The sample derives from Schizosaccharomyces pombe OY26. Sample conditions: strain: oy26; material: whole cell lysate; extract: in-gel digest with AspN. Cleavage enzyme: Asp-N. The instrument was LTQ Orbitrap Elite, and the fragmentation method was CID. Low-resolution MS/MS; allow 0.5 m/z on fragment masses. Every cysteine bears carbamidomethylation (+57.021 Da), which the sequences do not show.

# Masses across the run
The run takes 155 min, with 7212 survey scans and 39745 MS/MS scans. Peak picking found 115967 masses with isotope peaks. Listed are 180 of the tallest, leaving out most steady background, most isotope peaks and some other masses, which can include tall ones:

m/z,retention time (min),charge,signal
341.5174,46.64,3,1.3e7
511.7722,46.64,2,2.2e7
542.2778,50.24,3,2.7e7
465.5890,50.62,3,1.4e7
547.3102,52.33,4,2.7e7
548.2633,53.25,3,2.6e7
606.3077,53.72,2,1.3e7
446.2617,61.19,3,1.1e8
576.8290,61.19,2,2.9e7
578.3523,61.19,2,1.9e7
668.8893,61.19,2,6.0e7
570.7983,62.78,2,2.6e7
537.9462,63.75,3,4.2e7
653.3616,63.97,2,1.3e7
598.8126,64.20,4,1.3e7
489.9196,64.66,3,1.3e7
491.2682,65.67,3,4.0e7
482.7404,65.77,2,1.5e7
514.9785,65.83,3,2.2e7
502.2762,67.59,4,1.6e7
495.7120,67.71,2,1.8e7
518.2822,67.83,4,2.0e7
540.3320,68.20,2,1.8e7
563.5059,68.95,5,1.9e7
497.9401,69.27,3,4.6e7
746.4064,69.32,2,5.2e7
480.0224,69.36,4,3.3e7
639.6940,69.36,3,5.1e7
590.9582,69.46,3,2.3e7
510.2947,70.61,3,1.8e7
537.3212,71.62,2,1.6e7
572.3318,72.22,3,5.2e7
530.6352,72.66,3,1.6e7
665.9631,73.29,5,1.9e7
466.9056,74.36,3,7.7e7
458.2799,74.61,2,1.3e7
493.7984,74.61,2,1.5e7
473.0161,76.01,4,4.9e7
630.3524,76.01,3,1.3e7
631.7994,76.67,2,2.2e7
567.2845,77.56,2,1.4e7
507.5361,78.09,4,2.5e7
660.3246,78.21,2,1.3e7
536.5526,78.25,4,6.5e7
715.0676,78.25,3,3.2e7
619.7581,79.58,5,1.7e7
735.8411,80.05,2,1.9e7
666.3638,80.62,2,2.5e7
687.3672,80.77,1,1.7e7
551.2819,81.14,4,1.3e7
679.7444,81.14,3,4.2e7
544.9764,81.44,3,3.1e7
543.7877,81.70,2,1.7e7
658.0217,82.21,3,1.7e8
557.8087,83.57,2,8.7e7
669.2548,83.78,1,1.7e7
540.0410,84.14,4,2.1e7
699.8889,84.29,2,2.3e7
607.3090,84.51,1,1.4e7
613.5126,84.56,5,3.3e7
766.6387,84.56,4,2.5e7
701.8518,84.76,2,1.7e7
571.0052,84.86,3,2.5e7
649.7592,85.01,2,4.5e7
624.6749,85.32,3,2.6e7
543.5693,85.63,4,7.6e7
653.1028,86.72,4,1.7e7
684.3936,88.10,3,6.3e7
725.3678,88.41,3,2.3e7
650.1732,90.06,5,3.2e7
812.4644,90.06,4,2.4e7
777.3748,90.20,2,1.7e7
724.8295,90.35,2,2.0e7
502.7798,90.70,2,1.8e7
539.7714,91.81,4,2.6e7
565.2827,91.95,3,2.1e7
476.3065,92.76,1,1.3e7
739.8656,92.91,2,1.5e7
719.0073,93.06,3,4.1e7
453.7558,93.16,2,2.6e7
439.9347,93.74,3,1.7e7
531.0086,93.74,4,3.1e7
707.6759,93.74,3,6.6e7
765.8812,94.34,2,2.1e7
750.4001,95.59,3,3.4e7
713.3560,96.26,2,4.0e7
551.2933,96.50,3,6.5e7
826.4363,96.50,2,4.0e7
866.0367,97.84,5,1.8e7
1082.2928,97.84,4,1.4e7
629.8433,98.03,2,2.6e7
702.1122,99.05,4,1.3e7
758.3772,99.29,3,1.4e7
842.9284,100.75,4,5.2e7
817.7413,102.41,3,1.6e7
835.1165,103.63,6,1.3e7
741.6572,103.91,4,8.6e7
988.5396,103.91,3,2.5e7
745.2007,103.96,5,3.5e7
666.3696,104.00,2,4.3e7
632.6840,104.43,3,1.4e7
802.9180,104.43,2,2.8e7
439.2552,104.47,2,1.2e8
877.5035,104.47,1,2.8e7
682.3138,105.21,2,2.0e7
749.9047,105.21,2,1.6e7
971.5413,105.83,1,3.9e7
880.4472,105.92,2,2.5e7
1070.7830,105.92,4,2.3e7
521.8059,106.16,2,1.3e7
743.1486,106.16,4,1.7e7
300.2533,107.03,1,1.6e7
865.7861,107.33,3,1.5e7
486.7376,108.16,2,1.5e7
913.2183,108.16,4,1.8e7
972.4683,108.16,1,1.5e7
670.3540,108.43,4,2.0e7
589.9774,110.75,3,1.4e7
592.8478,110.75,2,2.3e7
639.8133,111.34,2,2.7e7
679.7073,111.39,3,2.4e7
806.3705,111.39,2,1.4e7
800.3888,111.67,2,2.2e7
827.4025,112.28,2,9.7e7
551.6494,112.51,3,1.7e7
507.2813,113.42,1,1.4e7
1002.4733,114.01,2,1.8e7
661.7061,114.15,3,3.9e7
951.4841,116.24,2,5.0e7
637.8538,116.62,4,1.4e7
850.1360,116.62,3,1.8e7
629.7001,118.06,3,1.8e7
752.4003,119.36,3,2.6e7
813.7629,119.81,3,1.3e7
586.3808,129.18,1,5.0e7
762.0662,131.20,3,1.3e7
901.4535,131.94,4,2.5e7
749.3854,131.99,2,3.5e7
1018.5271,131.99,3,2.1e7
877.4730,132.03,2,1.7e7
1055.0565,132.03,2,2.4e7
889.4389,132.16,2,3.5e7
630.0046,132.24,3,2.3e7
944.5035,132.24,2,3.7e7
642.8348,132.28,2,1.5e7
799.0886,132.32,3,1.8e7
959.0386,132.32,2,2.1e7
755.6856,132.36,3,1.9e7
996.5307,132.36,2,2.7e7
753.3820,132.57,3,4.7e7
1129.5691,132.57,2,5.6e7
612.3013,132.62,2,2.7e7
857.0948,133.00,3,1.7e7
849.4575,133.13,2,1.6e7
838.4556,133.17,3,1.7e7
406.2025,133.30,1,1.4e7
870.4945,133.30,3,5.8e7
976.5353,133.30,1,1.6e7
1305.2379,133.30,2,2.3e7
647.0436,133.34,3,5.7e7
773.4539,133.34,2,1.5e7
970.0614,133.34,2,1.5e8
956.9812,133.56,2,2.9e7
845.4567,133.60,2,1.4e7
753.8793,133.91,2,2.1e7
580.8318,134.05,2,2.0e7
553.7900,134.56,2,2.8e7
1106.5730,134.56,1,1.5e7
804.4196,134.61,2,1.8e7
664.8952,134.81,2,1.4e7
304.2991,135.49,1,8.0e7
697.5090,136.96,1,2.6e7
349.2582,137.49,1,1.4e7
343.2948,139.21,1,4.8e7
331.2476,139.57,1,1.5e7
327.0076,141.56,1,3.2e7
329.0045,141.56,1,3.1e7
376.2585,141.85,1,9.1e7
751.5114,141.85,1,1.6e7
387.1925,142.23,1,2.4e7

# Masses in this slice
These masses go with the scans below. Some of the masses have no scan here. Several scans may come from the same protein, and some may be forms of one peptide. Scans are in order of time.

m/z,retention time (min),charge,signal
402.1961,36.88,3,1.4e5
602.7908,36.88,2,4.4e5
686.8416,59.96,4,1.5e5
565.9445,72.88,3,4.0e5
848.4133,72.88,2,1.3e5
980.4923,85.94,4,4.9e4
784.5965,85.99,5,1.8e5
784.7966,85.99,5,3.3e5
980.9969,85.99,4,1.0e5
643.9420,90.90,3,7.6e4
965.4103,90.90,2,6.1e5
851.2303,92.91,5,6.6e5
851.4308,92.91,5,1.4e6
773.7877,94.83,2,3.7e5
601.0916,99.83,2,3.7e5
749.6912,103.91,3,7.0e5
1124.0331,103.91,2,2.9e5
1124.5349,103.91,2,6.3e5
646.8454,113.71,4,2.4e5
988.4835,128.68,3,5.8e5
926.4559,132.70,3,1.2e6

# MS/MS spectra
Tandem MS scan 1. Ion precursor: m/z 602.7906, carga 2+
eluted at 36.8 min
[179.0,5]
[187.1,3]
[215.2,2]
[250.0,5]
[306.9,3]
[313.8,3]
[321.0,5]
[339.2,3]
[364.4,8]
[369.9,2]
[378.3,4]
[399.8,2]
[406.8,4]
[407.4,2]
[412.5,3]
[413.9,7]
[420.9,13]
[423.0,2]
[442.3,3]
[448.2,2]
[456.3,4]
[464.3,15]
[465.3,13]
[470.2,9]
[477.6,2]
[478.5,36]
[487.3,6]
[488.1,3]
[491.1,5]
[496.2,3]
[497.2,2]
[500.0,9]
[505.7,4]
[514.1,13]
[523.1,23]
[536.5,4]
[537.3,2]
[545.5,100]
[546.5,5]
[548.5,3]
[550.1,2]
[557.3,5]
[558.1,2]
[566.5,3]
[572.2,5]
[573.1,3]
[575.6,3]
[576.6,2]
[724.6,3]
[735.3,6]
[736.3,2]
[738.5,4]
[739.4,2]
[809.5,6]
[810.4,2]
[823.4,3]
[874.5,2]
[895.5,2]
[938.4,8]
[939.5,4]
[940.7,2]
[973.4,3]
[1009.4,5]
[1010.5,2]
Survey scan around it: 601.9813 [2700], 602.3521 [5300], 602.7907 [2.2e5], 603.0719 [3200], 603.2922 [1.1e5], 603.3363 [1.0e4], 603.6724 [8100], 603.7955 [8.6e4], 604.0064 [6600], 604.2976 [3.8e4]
Fragment assignments:
| m/z | ion |
|---|---|
| 179.0 | y_1 |
| 187.1 | a_2 |
| 215.2 | b_2 |
| 250.0 | y_2 |
| 442.3 | a_4 |
| 470.2 | b_4 |
| 478.5 | b_8^2 |
| 514.1 | b_9^2 |
| 545.5 | y_9^2 |
| 735.3 | y_6 |
| 736.3 | y_6 isotope |
| 738.5 | b_6-NH3 |
| 739.4 | b_6-NH3 isotope |
| 809.5 | b_7-NH3 |
| 810.4 | b_7-NH3 isotope |
| 938.4 | b_8-NH3 |
| 939.5 | b_8-NH3 isotope |
| 973.4 | y_8-NH3 |
| 1009.4 | b_9-NH3 |
| 1010.5 | b_9-NH3 isotope |
Proposed peptides:
1. DVVRREAEAC (confidence 0.99)
Protein: Tubulin beta chain (nda3, P05219)

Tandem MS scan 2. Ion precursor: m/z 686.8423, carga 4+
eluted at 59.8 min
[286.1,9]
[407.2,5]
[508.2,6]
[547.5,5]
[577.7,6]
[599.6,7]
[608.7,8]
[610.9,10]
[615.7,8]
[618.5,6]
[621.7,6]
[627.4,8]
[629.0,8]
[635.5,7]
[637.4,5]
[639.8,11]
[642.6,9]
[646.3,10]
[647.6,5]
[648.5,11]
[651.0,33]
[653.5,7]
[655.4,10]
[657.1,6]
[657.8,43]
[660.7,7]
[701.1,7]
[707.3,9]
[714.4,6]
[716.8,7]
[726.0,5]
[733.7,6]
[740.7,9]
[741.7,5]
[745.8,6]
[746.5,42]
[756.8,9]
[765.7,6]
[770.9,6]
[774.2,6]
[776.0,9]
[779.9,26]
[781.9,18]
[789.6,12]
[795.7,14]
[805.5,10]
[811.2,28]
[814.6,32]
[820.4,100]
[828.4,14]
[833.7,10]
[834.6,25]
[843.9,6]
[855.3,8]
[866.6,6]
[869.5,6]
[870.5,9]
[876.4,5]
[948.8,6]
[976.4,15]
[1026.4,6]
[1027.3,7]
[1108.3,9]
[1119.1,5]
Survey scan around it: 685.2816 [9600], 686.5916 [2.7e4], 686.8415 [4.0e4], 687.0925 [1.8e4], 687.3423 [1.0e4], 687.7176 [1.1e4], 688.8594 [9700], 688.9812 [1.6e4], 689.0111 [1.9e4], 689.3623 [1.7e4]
Fragment assignments:
| m/z | ion |
|---|---|
| 651.0 | b_18^3 |
| 740.7 | b_13^2 |
| 814.6 | b_22^3 |
| 866.6 | y_8 |
| 1108.3 | y_21^2 |
Proposed peptides:
1. MREIVHIQAGQCGNQVGAAFWSTIA (confidence 0.25)
Protein: Tubulin beta chain (nda3, P05219), if the peptide is right

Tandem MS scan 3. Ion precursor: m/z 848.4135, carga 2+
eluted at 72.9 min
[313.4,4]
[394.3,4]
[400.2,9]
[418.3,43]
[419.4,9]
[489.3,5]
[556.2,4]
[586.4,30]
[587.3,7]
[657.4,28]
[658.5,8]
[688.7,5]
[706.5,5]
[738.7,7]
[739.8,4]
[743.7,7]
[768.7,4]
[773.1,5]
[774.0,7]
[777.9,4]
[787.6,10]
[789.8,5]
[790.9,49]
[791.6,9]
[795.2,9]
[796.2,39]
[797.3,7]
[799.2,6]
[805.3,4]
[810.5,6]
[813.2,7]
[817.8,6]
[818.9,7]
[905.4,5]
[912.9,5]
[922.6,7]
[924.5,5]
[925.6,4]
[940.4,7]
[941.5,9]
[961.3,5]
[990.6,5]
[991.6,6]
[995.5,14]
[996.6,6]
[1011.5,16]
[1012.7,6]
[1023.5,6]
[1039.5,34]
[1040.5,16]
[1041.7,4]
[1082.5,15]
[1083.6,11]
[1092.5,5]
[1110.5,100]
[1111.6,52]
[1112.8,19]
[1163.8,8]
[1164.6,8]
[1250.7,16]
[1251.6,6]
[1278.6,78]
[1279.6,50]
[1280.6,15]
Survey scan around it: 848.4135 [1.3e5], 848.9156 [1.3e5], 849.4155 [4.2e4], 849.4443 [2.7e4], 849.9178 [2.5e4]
Fragment assignments:
| m/z | ion |
|---|---|
| 400.2 | y_4-H2O |
| 418.3 | y_4 |
| 419.4 | y_4 isotope |
| 489.3 | y_5 |
| 586.4 | y_6 |
| 657.4 | y_7 |
| 658.5 | y_7 isotope |
| 790.9 | y_15^2 |
| 796.2 | b_15^2 |
| 940.4 | b_8 |
| 990.6 | y_10 |
| 1011.5 | a_9 |
| 1039.5 | b_9 |
| 1040.5 | b_9 isotope |
| 1082.5 | a_10 |
| 1092.5 | b_10-H2O |
| 1110.5 | b_10 |
| 1111.6 | b_10 isotope |
| 1250.7 | a_12 |
| 1278.6 | b_12 |
| 1279.6 | b_12 isotope |
Proposed peptides:
1. DRMMATFSVAPAPKSS (confidence 0.99)
Protein: Tubulin beta chain (nda3, P05219)

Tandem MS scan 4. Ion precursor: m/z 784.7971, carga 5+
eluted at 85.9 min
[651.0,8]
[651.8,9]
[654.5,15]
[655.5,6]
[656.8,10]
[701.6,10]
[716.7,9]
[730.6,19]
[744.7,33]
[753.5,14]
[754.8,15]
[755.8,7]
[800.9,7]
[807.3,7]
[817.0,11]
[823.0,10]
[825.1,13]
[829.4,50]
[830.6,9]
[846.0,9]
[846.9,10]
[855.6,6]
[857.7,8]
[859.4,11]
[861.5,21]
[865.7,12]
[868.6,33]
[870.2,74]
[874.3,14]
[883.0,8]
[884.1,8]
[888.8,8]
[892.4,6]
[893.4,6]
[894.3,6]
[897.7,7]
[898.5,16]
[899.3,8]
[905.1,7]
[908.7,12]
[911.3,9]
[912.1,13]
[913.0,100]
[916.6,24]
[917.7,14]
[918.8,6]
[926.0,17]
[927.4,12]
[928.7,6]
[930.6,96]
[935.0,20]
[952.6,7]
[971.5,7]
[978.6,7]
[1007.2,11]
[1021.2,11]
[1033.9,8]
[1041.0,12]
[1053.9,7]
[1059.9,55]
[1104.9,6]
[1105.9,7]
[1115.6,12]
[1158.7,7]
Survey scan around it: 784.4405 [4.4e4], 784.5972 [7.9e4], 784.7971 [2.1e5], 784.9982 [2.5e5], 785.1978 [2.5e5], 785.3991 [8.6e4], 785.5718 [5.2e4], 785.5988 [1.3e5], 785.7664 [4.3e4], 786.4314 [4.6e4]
Fragment assignments:
| m/z | ion |
|---|---|
| 654.5 | y_6 |
| 655.5 | y_6 isotope |
| 753.5 | y_7 |
| 916.6 | y_8 |
| 917.7 | y_8 isotope |
| 971.5 | b_10-H2O |
| 1033.9 | b_19^2 or y_19^2 |
| 1158.7 | y_11 |
Proposed peptides:
1. DSAGIYHGTSEAQHERLNVYFNEAAGGKYVPRAVLV selected as M+1 (confidence 0.85)
Protein: Tubulin beta chain (nda3, P05219)

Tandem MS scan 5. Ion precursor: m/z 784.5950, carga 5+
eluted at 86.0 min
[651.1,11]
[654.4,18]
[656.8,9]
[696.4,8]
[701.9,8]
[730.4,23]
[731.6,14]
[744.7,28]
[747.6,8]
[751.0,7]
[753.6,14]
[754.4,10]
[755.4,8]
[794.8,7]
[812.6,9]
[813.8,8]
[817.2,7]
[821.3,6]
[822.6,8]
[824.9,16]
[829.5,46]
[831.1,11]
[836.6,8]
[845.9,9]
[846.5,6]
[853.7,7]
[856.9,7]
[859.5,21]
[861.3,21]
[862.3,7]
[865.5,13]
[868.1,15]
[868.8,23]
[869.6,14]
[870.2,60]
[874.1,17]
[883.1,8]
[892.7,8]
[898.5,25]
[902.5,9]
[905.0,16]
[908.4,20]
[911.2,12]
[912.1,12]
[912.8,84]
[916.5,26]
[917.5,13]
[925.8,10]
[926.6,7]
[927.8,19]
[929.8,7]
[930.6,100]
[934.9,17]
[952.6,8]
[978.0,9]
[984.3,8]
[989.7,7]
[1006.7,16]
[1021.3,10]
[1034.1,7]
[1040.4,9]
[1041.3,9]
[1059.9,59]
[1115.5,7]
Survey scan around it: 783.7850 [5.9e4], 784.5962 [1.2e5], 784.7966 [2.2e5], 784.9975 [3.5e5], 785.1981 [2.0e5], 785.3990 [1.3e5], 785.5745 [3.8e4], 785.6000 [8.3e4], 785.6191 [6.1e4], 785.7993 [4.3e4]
Fragment assignments:
| m/z | ion |
|---|---|
| 654.4 | y_6 |
| 753.6 | y_7 |
| 902.5 | b_9 |
| 916.5 | y_8 |
| 917.5 | y_8 isotope |
| 984.3 | b_18^2 |
Proposed peptides:
1. DSAGIYHGTSEAQHERLNVYFNEAAGGKYVPRAVLV (confidence 0.99)
Protein: Tubulin beta chain (nda3, P05219)

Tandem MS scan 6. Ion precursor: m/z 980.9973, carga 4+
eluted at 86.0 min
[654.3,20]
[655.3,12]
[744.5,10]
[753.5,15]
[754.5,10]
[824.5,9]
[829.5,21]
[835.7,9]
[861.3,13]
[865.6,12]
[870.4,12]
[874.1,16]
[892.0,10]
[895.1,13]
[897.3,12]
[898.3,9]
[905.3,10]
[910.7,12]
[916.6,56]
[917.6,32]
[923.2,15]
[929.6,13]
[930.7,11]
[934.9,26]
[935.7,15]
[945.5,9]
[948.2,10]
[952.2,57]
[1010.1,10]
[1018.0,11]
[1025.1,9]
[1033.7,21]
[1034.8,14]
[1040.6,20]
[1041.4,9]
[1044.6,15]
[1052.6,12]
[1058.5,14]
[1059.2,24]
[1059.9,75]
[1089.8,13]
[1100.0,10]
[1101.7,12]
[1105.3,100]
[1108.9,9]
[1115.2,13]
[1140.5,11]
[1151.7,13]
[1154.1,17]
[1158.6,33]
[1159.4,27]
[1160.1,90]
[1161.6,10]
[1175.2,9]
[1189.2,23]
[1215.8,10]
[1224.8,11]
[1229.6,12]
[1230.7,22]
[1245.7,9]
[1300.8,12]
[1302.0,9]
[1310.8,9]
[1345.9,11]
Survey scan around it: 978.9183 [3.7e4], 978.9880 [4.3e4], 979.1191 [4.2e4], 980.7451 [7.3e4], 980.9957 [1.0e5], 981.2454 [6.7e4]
Fragment assignments:
| m/z | ion |
|---|---|
| 654.3 | y_6 |
| 753.5 | y_7 |
| 870.4 | b_16^2 |
| 916.6 | y_8 |
| 917.6 | y_8 isotope |
| 1033.7 | b_19^2 |
| 1044.6 | y_9 |
| 1101.7 | y_10 |
| 1115.2 | b_20^2 |
| 1158.6 | y_11 |
| 1229.6 | y_12 |
| 1245.7 | b_22^2 |
| 1300.8 | y_13 |
| 1302.0 | y_13 isotope |
Proposed peptides:
1. DSAGIYHGTSEAQHERLNVYFNEAAGGKYVPRAVLV selected as M+2 (confidence 0.95)
Protein: Tubulin beta chain (nda3, P05219)

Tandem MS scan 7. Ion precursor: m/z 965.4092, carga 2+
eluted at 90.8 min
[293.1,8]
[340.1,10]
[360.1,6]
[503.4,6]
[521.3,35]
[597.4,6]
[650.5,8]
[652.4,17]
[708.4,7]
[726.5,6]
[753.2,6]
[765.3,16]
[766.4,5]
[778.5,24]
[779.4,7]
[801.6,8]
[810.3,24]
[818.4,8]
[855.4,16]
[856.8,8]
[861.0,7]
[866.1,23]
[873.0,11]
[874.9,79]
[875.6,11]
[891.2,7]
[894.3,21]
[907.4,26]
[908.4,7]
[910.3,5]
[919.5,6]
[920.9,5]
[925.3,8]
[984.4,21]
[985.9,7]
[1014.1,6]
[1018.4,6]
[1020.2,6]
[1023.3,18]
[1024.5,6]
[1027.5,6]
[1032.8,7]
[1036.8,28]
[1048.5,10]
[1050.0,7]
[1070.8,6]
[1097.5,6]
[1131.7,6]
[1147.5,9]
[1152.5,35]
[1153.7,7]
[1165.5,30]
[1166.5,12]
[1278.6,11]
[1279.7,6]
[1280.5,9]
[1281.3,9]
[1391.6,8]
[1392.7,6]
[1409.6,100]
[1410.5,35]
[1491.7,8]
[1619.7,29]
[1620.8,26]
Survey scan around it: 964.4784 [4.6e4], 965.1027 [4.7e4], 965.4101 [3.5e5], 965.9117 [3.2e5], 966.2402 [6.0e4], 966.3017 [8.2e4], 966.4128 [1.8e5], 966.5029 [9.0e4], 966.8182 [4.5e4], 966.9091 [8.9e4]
Fragment assignments:
| m/z | ion |
|---|---|
| 293.1 | y_2-H2O |
| 360.1 | b_3 |
| 521.3 | y_4 |
| 652.4 | b_5 |
| 765.3 | b_6 |
| 766.4 | b_6 isotope |
| 778.5 | y_6 |
| 779.4 | y_6 isotope |
| 810.3 | b_13^2 |
| 874.9 | b_14^2 |
| 894.3 | b_7 |
| 907.4 | y_7 |
| 908.4 | y_7 isotope |
| 1018.4 | y_8-H2O |
| 1023.3 | b_8 |
| 1147.5 | y_9-H2O |
| 1152.5 | b_9 |
| 1165.5 | y_9 |
| 1166.5 | y_9 isotope |
| 1278.6 | y_10 |
| 1279.7 | y_10 isotope |
| 1280.5 | b_10 |
| 1391.6 | b_11-H2O |
| 1392.7 | b_11-H2O isotope |
| 1409.6 | b_11 |
| 1410.5 | b_11 isotope |
| 1619.7 | b_13 |
| 1620.8 | b_13 isotope |
Proposed peptides:
1. DEDYEIEEEKEPLEY (confidence 0.99)
Protein: Tubulin beta chain (nda3, P05219)

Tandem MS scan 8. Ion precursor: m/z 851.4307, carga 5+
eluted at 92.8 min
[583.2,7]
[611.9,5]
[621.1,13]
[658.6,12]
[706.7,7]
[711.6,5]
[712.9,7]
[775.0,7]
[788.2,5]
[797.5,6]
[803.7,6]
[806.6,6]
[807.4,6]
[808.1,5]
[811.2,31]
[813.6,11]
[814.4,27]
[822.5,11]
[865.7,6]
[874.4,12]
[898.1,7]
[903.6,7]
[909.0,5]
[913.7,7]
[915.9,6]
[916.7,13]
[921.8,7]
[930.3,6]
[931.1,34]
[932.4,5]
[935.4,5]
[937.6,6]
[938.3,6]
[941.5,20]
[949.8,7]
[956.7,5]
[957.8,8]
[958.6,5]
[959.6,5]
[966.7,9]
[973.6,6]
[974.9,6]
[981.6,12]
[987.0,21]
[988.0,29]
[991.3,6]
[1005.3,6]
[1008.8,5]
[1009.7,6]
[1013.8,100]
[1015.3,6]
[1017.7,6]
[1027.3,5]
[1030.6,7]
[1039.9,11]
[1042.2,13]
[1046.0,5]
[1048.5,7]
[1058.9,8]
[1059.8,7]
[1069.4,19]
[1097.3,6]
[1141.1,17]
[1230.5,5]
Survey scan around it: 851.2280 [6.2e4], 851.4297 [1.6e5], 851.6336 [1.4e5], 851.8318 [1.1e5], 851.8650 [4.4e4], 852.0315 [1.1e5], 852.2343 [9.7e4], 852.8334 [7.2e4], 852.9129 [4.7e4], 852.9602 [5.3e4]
Fragment assignments:
| m/z | ion |
|---|---|
| 822.5 | b_23^3 |
| 874.4 | y_25^3 or b_16^2 |
| 966.7 | y_19^2 |
| 987.0 | b_18^2 |
| 1069.4 | b_30^3 |
Proposed peptides:
1. DAVKSGKFGNLFRPDNIIYGQSGAGNIWAKGHYTEGAELA selected as M+1 (confidence 0.80)
Protein: Tubulin beta chain (nda3, P05219), if the peptide is right

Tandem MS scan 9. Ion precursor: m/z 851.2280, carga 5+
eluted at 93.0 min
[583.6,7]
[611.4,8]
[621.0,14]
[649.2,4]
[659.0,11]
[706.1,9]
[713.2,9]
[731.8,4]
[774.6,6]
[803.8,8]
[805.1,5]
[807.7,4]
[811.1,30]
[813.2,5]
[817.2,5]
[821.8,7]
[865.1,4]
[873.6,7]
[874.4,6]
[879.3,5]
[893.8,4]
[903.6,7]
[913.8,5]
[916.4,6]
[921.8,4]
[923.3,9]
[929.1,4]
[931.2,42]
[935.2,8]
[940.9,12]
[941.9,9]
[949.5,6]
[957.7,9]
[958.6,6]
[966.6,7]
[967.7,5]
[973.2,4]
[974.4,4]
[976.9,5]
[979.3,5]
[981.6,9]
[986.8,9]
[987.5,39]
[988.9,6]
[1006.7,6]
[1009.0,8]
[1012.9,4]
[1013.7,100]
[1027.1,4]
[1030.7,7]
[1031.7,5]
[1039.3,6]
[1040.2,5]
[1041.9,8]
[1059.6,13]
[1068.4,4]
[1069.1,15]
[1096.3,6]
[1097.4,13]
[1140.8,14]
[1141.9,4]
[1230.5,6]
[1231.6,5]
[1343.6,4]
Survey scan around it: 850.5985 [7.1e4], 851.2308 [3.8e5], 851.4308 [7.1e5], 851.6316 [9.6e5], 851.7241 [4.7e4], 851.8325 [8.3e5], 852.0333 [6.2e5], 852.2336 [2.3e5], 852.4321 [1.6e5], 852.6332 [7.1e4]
Fragment assignments:
| m/z | ion |
|---|---|
| 923.3 | y_18^2 |
| 940.9 | b_27^3 |
| 987.5 | b_18^2 or b_10-NH3 |
| 1030.7 | y_20^2 |
| 1097.4 | b_20^2 |
| 1140.8 | y_22^2 or y_32^3 |
Proposed peptides:
1. DAVKSGKFGNLFRPDNIIYGQSGAGNIWAKGHYTEGAELA (confidence 0.90)
Protein: Tubulin beta chain (nda3, P05219)

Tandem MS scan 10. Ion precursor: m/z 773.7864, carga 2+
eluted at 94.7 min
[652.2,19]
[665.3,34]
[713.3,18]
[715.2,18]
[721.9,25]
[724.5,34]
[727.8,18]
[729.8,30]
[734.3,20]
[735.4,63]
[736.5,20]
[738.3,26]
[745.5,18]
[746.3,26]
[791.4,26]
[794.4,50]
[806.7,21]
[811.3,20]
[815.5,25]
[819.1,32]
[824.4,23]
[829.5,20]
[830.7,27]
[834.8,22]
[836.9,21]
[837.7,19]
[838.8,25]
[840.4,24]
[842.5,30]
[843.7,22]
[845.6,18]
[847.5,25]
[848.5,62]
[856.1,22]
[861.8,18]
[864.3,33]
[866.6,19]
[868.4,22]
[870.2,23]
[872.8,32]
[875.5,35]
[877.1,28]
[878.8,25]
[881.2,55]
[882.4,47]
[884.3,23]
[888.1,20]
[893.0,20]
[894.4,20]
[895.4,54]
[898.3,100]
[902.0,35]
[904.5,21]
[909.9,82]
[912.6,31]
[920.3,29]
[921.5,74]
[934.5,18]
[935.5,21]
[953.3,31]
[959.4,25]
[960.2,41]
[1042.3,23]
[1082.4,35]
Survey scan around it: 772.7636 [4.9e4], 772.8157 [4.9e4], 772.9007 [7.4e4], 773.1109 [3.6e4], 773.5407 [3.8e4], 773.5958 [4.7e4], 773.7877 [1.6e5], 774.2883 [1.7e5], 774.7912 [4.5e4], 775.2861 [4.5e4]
Fragment assignments:
| m/z | ion |
|---|---|
| 652.2 | b_5 |
| 665.3 | y_6 |
| 794.4 | y_7 |
| 895.4 | y_8 |
| 953.3 | b_8 |
| 1082.4 | b_9 |
Proposed peptides:
1. DEMEFTEAESNMN (confidence 0.99)
Protein: Tubulin beta chain (nda3, P05219)

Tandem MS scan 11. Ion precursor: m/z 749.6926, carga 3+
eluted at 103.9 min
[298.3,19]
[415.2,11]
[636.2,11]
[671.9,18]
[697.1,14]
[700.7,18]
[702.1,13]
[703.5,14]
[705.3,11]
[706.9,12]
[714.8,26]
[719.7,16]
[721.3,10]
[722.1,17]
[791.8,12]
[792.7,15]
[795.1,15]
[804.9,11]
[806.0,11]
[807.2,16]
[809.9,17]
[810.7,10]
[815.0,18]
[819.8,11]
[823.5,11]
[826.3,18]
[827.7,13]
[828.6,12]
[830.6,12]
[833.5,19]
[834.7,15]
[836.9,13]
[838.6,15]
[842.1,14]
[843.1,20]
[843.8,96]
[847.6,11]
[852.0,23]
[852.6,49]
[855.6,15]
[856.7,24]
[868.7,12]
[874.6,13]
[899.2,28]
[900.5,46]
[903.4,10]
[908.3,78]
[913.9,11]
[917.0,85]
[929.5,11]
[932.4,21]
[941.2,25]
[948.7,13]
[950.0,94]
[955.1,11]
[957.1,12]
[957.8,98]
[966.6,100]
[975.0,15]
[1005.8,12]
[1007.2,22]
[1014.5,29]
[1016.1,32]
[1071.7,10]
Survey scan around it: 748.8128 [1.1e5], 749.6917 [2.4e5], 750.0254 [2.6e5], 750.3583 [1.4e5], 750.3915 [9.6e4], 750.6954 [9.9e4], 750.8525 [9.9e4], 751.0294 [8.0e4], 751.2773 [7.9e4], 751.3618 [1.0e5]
Fragment assignments:
| m/z | ion |
|---|---|
| 415.2 | b_4 |
| 826.3 | y_7 |
| 843.8 | b_15^2 |
| 852.6 | y_15^2 |
| 900.5 | b_16^2 |
| 917.0 | y_16^2 |
| 950.0 | b_17^2 |
| 966.6 | y_17^2 |
| 1014.5 | b_18^2 |
| 1016.1 | y_18^2 |
| 1071.7 | b_19^2 |
Proposed peptides:
1. DTVVEPYNATLSMHQLVENS (confidence 0.99)
Protein: Tubulin beta chain (nda3, P05219)

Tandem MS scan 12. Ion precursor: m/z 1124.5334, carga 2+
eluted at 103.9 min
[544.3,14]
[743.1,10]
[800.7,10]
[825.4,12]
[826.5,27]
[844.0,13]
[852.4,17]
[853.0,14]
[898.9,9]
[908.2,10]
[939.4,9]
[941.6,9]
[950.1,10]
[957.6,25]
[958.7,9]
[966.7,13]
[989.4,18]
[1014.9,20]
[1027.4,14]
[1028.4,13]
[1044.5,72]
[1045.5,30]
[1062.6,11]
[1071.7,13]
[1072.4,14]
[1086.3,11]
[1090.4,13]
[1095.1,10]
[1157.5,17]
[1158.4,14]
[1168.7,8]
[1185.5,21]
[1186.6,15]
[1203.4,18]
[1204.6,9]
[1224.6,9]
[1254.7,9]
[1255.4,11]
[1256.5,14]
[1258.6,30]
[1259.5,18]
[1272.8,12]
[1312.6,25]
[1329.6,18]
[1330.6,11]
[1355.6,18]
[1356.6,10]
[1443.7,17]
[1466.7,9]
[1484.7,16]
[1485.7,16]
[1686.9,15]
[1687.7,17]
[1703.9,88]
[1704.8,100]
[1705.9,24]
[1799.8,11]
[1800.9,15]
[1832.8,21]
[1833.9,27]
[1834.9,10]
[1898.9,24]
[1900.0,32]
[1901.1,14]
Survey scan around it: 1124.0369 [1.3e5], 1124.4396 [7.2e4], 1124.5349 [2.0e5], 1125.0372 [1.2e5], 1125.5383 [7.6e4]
Fragment assignments:
| m/z | ion |
|---|---|
| 544.3 | b_5 |
| 826.5 | y_7 |
| 852.4 | y_15^2 |
| 957.6 | y_17-H2O^2 or y_8 |
| 989.4 | b_9 |
| 1027.4 | y_9-NH3 |
| 1044.5 | y_9 |
| 1045.5 | y_9 isotope |
| 1072.4 | b_10-H2O |
| 1090.4 | b_10 |
| 1157.5 | y_10 |
| 1158.4 | y_10 isotope |
| 1185.5 | b_11-H2O |
| 1186.6 | b_11-H2O isotope |
| 1258.6 | y_11 |
| 1259.5 | y_11 isotope |
| 1312.6 | y_12-NH3 |
| 1329.6 | y_12 |
| 1330.6 | y_12 isotope |
| 1443.7 | y_13 |
| 1703.9 | y_15 |
| 1704.8 | y_15 isotope |
| 1799.8 | b_16 |
| 1800.9 | b_16 isotope |
| 1832.8 | y_16 |
| 1833.9 | y_16 isotope |
| 1898.9 | b_17 |
| 1900.0 | b_17 isotope |
Proposed peptides:
1. DTVVEPYNATLSMHQLVENS selected as M+1 (confidence 0.99)
Protein: Tubulin beta chain (nda3, P05219)

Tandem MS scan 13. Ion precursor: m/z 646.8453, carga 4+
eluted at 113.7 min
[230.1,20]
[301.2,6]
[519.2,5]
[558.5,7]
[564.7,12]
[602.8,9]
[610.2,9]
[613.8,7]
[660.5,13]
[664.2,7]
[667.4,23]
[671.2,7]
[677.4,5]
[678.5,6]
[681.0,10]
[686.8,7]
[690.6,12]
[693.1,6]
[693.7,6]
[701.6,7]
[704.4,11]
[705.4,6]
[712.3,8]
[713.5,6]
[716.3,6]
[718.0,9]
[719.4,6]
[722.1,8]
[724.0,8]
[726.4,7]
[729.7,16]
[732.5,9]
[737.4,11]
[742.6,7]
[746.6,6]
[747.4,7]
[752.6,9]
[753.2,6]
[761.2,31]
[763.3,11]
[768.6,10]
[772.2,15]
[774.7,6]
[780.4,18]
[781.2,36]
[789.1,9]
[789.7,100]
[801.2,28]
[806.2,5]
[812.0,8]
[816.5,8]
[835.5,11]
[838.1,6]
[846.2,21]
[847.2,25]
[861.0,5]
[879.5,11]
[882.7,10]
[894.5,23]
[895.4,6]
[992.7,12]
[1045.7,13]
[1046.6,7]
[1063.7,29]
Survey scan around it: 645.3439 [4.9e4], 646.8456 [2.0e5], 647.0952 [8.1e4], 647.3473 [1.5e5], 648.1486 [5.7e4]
Fragment assignments:
| m/z | ion |
|---|---|
| 564.7 | y_15^3 |
| 660.5 | y_11^2 |
| 747.4 | b_7 |
| 761.2 | y_13^2 or y_6 |
| 789.7 | y_14^2 |
| 846.2 | y_15^2 |
| 894.5 | b_8 |
| 895.4 | b_8 isotope |
Proposed peptides:
1. DLKMSATFIGNSTSIQEIFRRLG (confidence 0.90)
Protein: Tubulin beta chain (nda3, P05219)

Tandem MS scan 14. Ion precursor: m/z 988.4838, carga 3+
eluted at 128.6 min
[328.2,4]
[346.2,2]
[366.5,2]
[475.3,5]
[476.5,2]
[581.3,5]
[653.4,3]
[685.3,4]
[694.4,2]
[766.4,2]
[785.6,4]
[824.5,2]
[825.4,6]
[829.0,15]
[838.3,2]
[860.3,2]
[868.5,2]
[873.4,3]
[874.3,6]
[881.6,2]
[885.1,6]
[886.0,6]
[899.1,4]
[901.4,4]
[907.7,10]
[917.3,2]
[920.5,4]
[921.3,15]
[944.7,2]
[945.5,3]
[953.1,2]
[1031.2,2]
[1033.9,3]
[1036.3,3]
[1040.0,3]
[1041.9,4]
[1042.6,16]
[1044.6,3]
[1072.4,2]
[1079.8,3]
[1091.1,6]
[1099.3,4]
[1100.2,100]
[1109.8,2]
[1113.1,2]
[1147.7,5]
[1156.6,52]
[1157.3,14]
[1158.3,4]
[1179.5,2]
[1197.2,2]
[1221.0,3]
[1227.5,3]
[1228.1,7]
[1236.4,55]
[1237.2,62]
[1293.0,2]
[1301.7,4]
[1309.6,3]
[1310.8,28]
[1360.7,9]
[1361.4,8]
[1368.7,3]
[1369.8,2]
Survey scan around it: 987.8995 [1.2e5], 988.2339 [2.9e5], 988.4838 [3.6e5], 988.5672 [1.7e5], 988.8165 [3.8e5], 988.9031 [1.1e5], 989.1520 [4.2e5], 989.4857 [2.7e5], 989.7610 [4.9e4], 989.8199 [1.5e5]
Fragment assignments:
| m/z | ion |
|---|---|
| 328.2 | b_3-H2O |
| 346.2 | b_3 |
| 581.3 | y_5 |
| 694.4 | y_6 |
| 766.4 | b_6 |
| 885.1 | y_16^2 |
| 907.7 | b_16^2 |
| 920.5 | y_17^2 |
| 1156.6 | y_21^2 |
| 1236.4 | y_22^2 |
| 1309.6 | y_23^2 |
| 1368.7 | y_12 |
| 1369.8 | y_12 isotope |
Proposed peptides:
1. DETFCIDNEALSSIFANTLKIKSPSY (confidence 0.90)
Protein: Tubulin beta chain (nda3, P05219)

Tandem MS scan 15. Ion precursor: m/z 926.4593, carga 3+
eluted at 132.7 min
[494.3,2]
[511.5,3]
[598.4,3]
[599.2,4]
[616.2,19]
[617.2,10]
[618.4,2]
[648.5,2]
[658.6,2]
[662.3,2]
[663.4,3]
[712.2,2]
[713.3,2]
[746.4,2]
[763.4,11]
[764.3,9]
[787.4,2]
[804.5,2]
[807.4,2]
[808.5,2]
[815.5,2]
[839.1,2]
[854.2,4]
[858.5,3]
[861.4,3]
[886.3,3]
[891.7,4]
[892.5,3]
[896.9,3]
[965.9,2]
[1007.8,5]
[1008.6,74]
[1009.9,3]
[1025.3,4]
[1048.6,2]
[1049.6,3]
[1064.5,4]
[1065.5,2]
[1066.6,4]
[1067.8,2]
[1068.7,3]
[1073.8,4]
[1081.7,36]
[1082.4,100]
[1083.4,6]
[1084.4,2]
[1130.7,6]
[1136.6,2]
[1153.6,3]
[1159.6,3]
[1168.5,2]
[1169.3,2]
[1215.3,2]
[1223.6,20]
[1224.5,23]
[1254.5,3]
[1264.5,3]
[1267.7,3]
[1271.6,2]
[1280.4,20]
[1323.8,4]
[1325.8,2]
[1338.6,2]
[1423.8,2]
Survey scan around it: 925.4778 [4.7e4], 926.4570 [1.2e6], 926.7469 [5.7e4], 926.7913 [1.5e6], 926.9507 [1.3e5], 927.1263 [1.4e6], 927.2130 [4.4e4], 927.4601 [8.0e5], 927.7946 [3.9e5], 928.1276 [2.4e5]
Fragment assignments:
| m/z | ion |
|---|---|
| 616.2 | y_6 |
| 763.4 | y_7 |
| 807.4 | b_7 |
| 1048.6 | y_9-H2O |
| 1064.5 | b_10 |
| 1065.5 | b_10 isotope |
| 1066.6 | y_9 |
| 1067.8 | y_9 isotope |
| 1081.7 | b_20^2 |
| 1153.6 | y_10 |
| 1223.6 | b_23^2 |
Proposed peptides:
1. DDLNHLVSAVMAGVTTSFRFPGELNS (confidence 0.90)
Protein: Tubulin beta chain (nda3, P05219)

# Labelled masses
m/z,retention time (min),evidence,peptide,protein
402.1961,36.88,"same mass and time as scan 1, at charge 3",DVVRREAEAC,nda3
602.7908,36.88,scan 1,DVVRREAEAC,nda3
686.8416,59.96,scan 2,MREIVHIQAGQCGNQVGAAFWSTIA (only a guess),"nda3, if the peptide is right"
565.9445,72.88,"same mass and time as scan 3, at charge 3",DRMMATFSVAPAPKSS,nda3
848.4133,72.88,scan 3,DRMMATFSVAPAPKSS,nda3
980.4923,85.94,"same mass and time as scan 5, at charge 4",DSAGIYHGTSEAQHERLNVYFNEAAGGKYVPRAVLV,nda3
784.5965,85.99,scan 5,DSAGIYHGTSEAQHERLNVYFNEAAGGKYVPRAVLV,nda3
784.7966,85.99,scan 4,DSAGIYHGTSEAQHERLNVYFNEAAGGKYVPRAVLV selected as M+1,nda3
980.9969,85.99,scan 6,DSAGIYHGTSEAQHERLNVYFNEAAGGKYVPRAVLV selected as M+2,nda3
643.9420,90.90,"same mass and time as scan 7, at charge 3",DEDYEIEEEKEPLEY,nda3
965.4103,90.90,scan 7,DEDYEIEEEKEPLEY,nda3
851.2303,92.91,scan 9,DAVKSGKFGNLFRPDNIIYGQSGAGNIWAKGHYTEGAELA,nda3
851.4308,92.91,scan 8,DAVKSGKFGNLFRPDNIIYGQSGAGNIWAKGHYTEGAELA selected as M+1 (uncertain),"nda3, if the peptide is right"
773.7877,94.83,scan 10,DEMEFTEAESNMN,nda3
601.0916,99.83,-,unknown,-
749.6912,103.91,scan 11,DTVVEPYNATLSMHQLVENS,nda3
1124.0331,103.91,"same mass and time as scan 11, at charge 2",DTVVEPYNATLSMHQLVENS,nda3
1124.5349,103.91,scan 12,DTVVEPYNATLSMHQLVENS selected as M+1,nda3
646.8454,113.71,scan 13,DLKMSATFIGNSTSIQEIFRRLG,nda3
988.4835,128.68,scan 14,DETFCIDNEALSSIFANTLKIKSPSY,nda3
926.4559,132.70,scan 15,DDLNHLVSAVMAGVTTSFRFPGELNS,nda3

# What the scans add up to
- Scans 1, 3, 4, 5, 6, 7, 9, 10, 11, 12, 13, 14 and 15: 10 peptides of Tubulin beta chain (nda3, P05219). These scans cover residues 31-66, 74-113, 118-127, 161-248, 360-382, 404-416 and 434-448 of its 448 residues. Scans 2 and 8 may belong here too.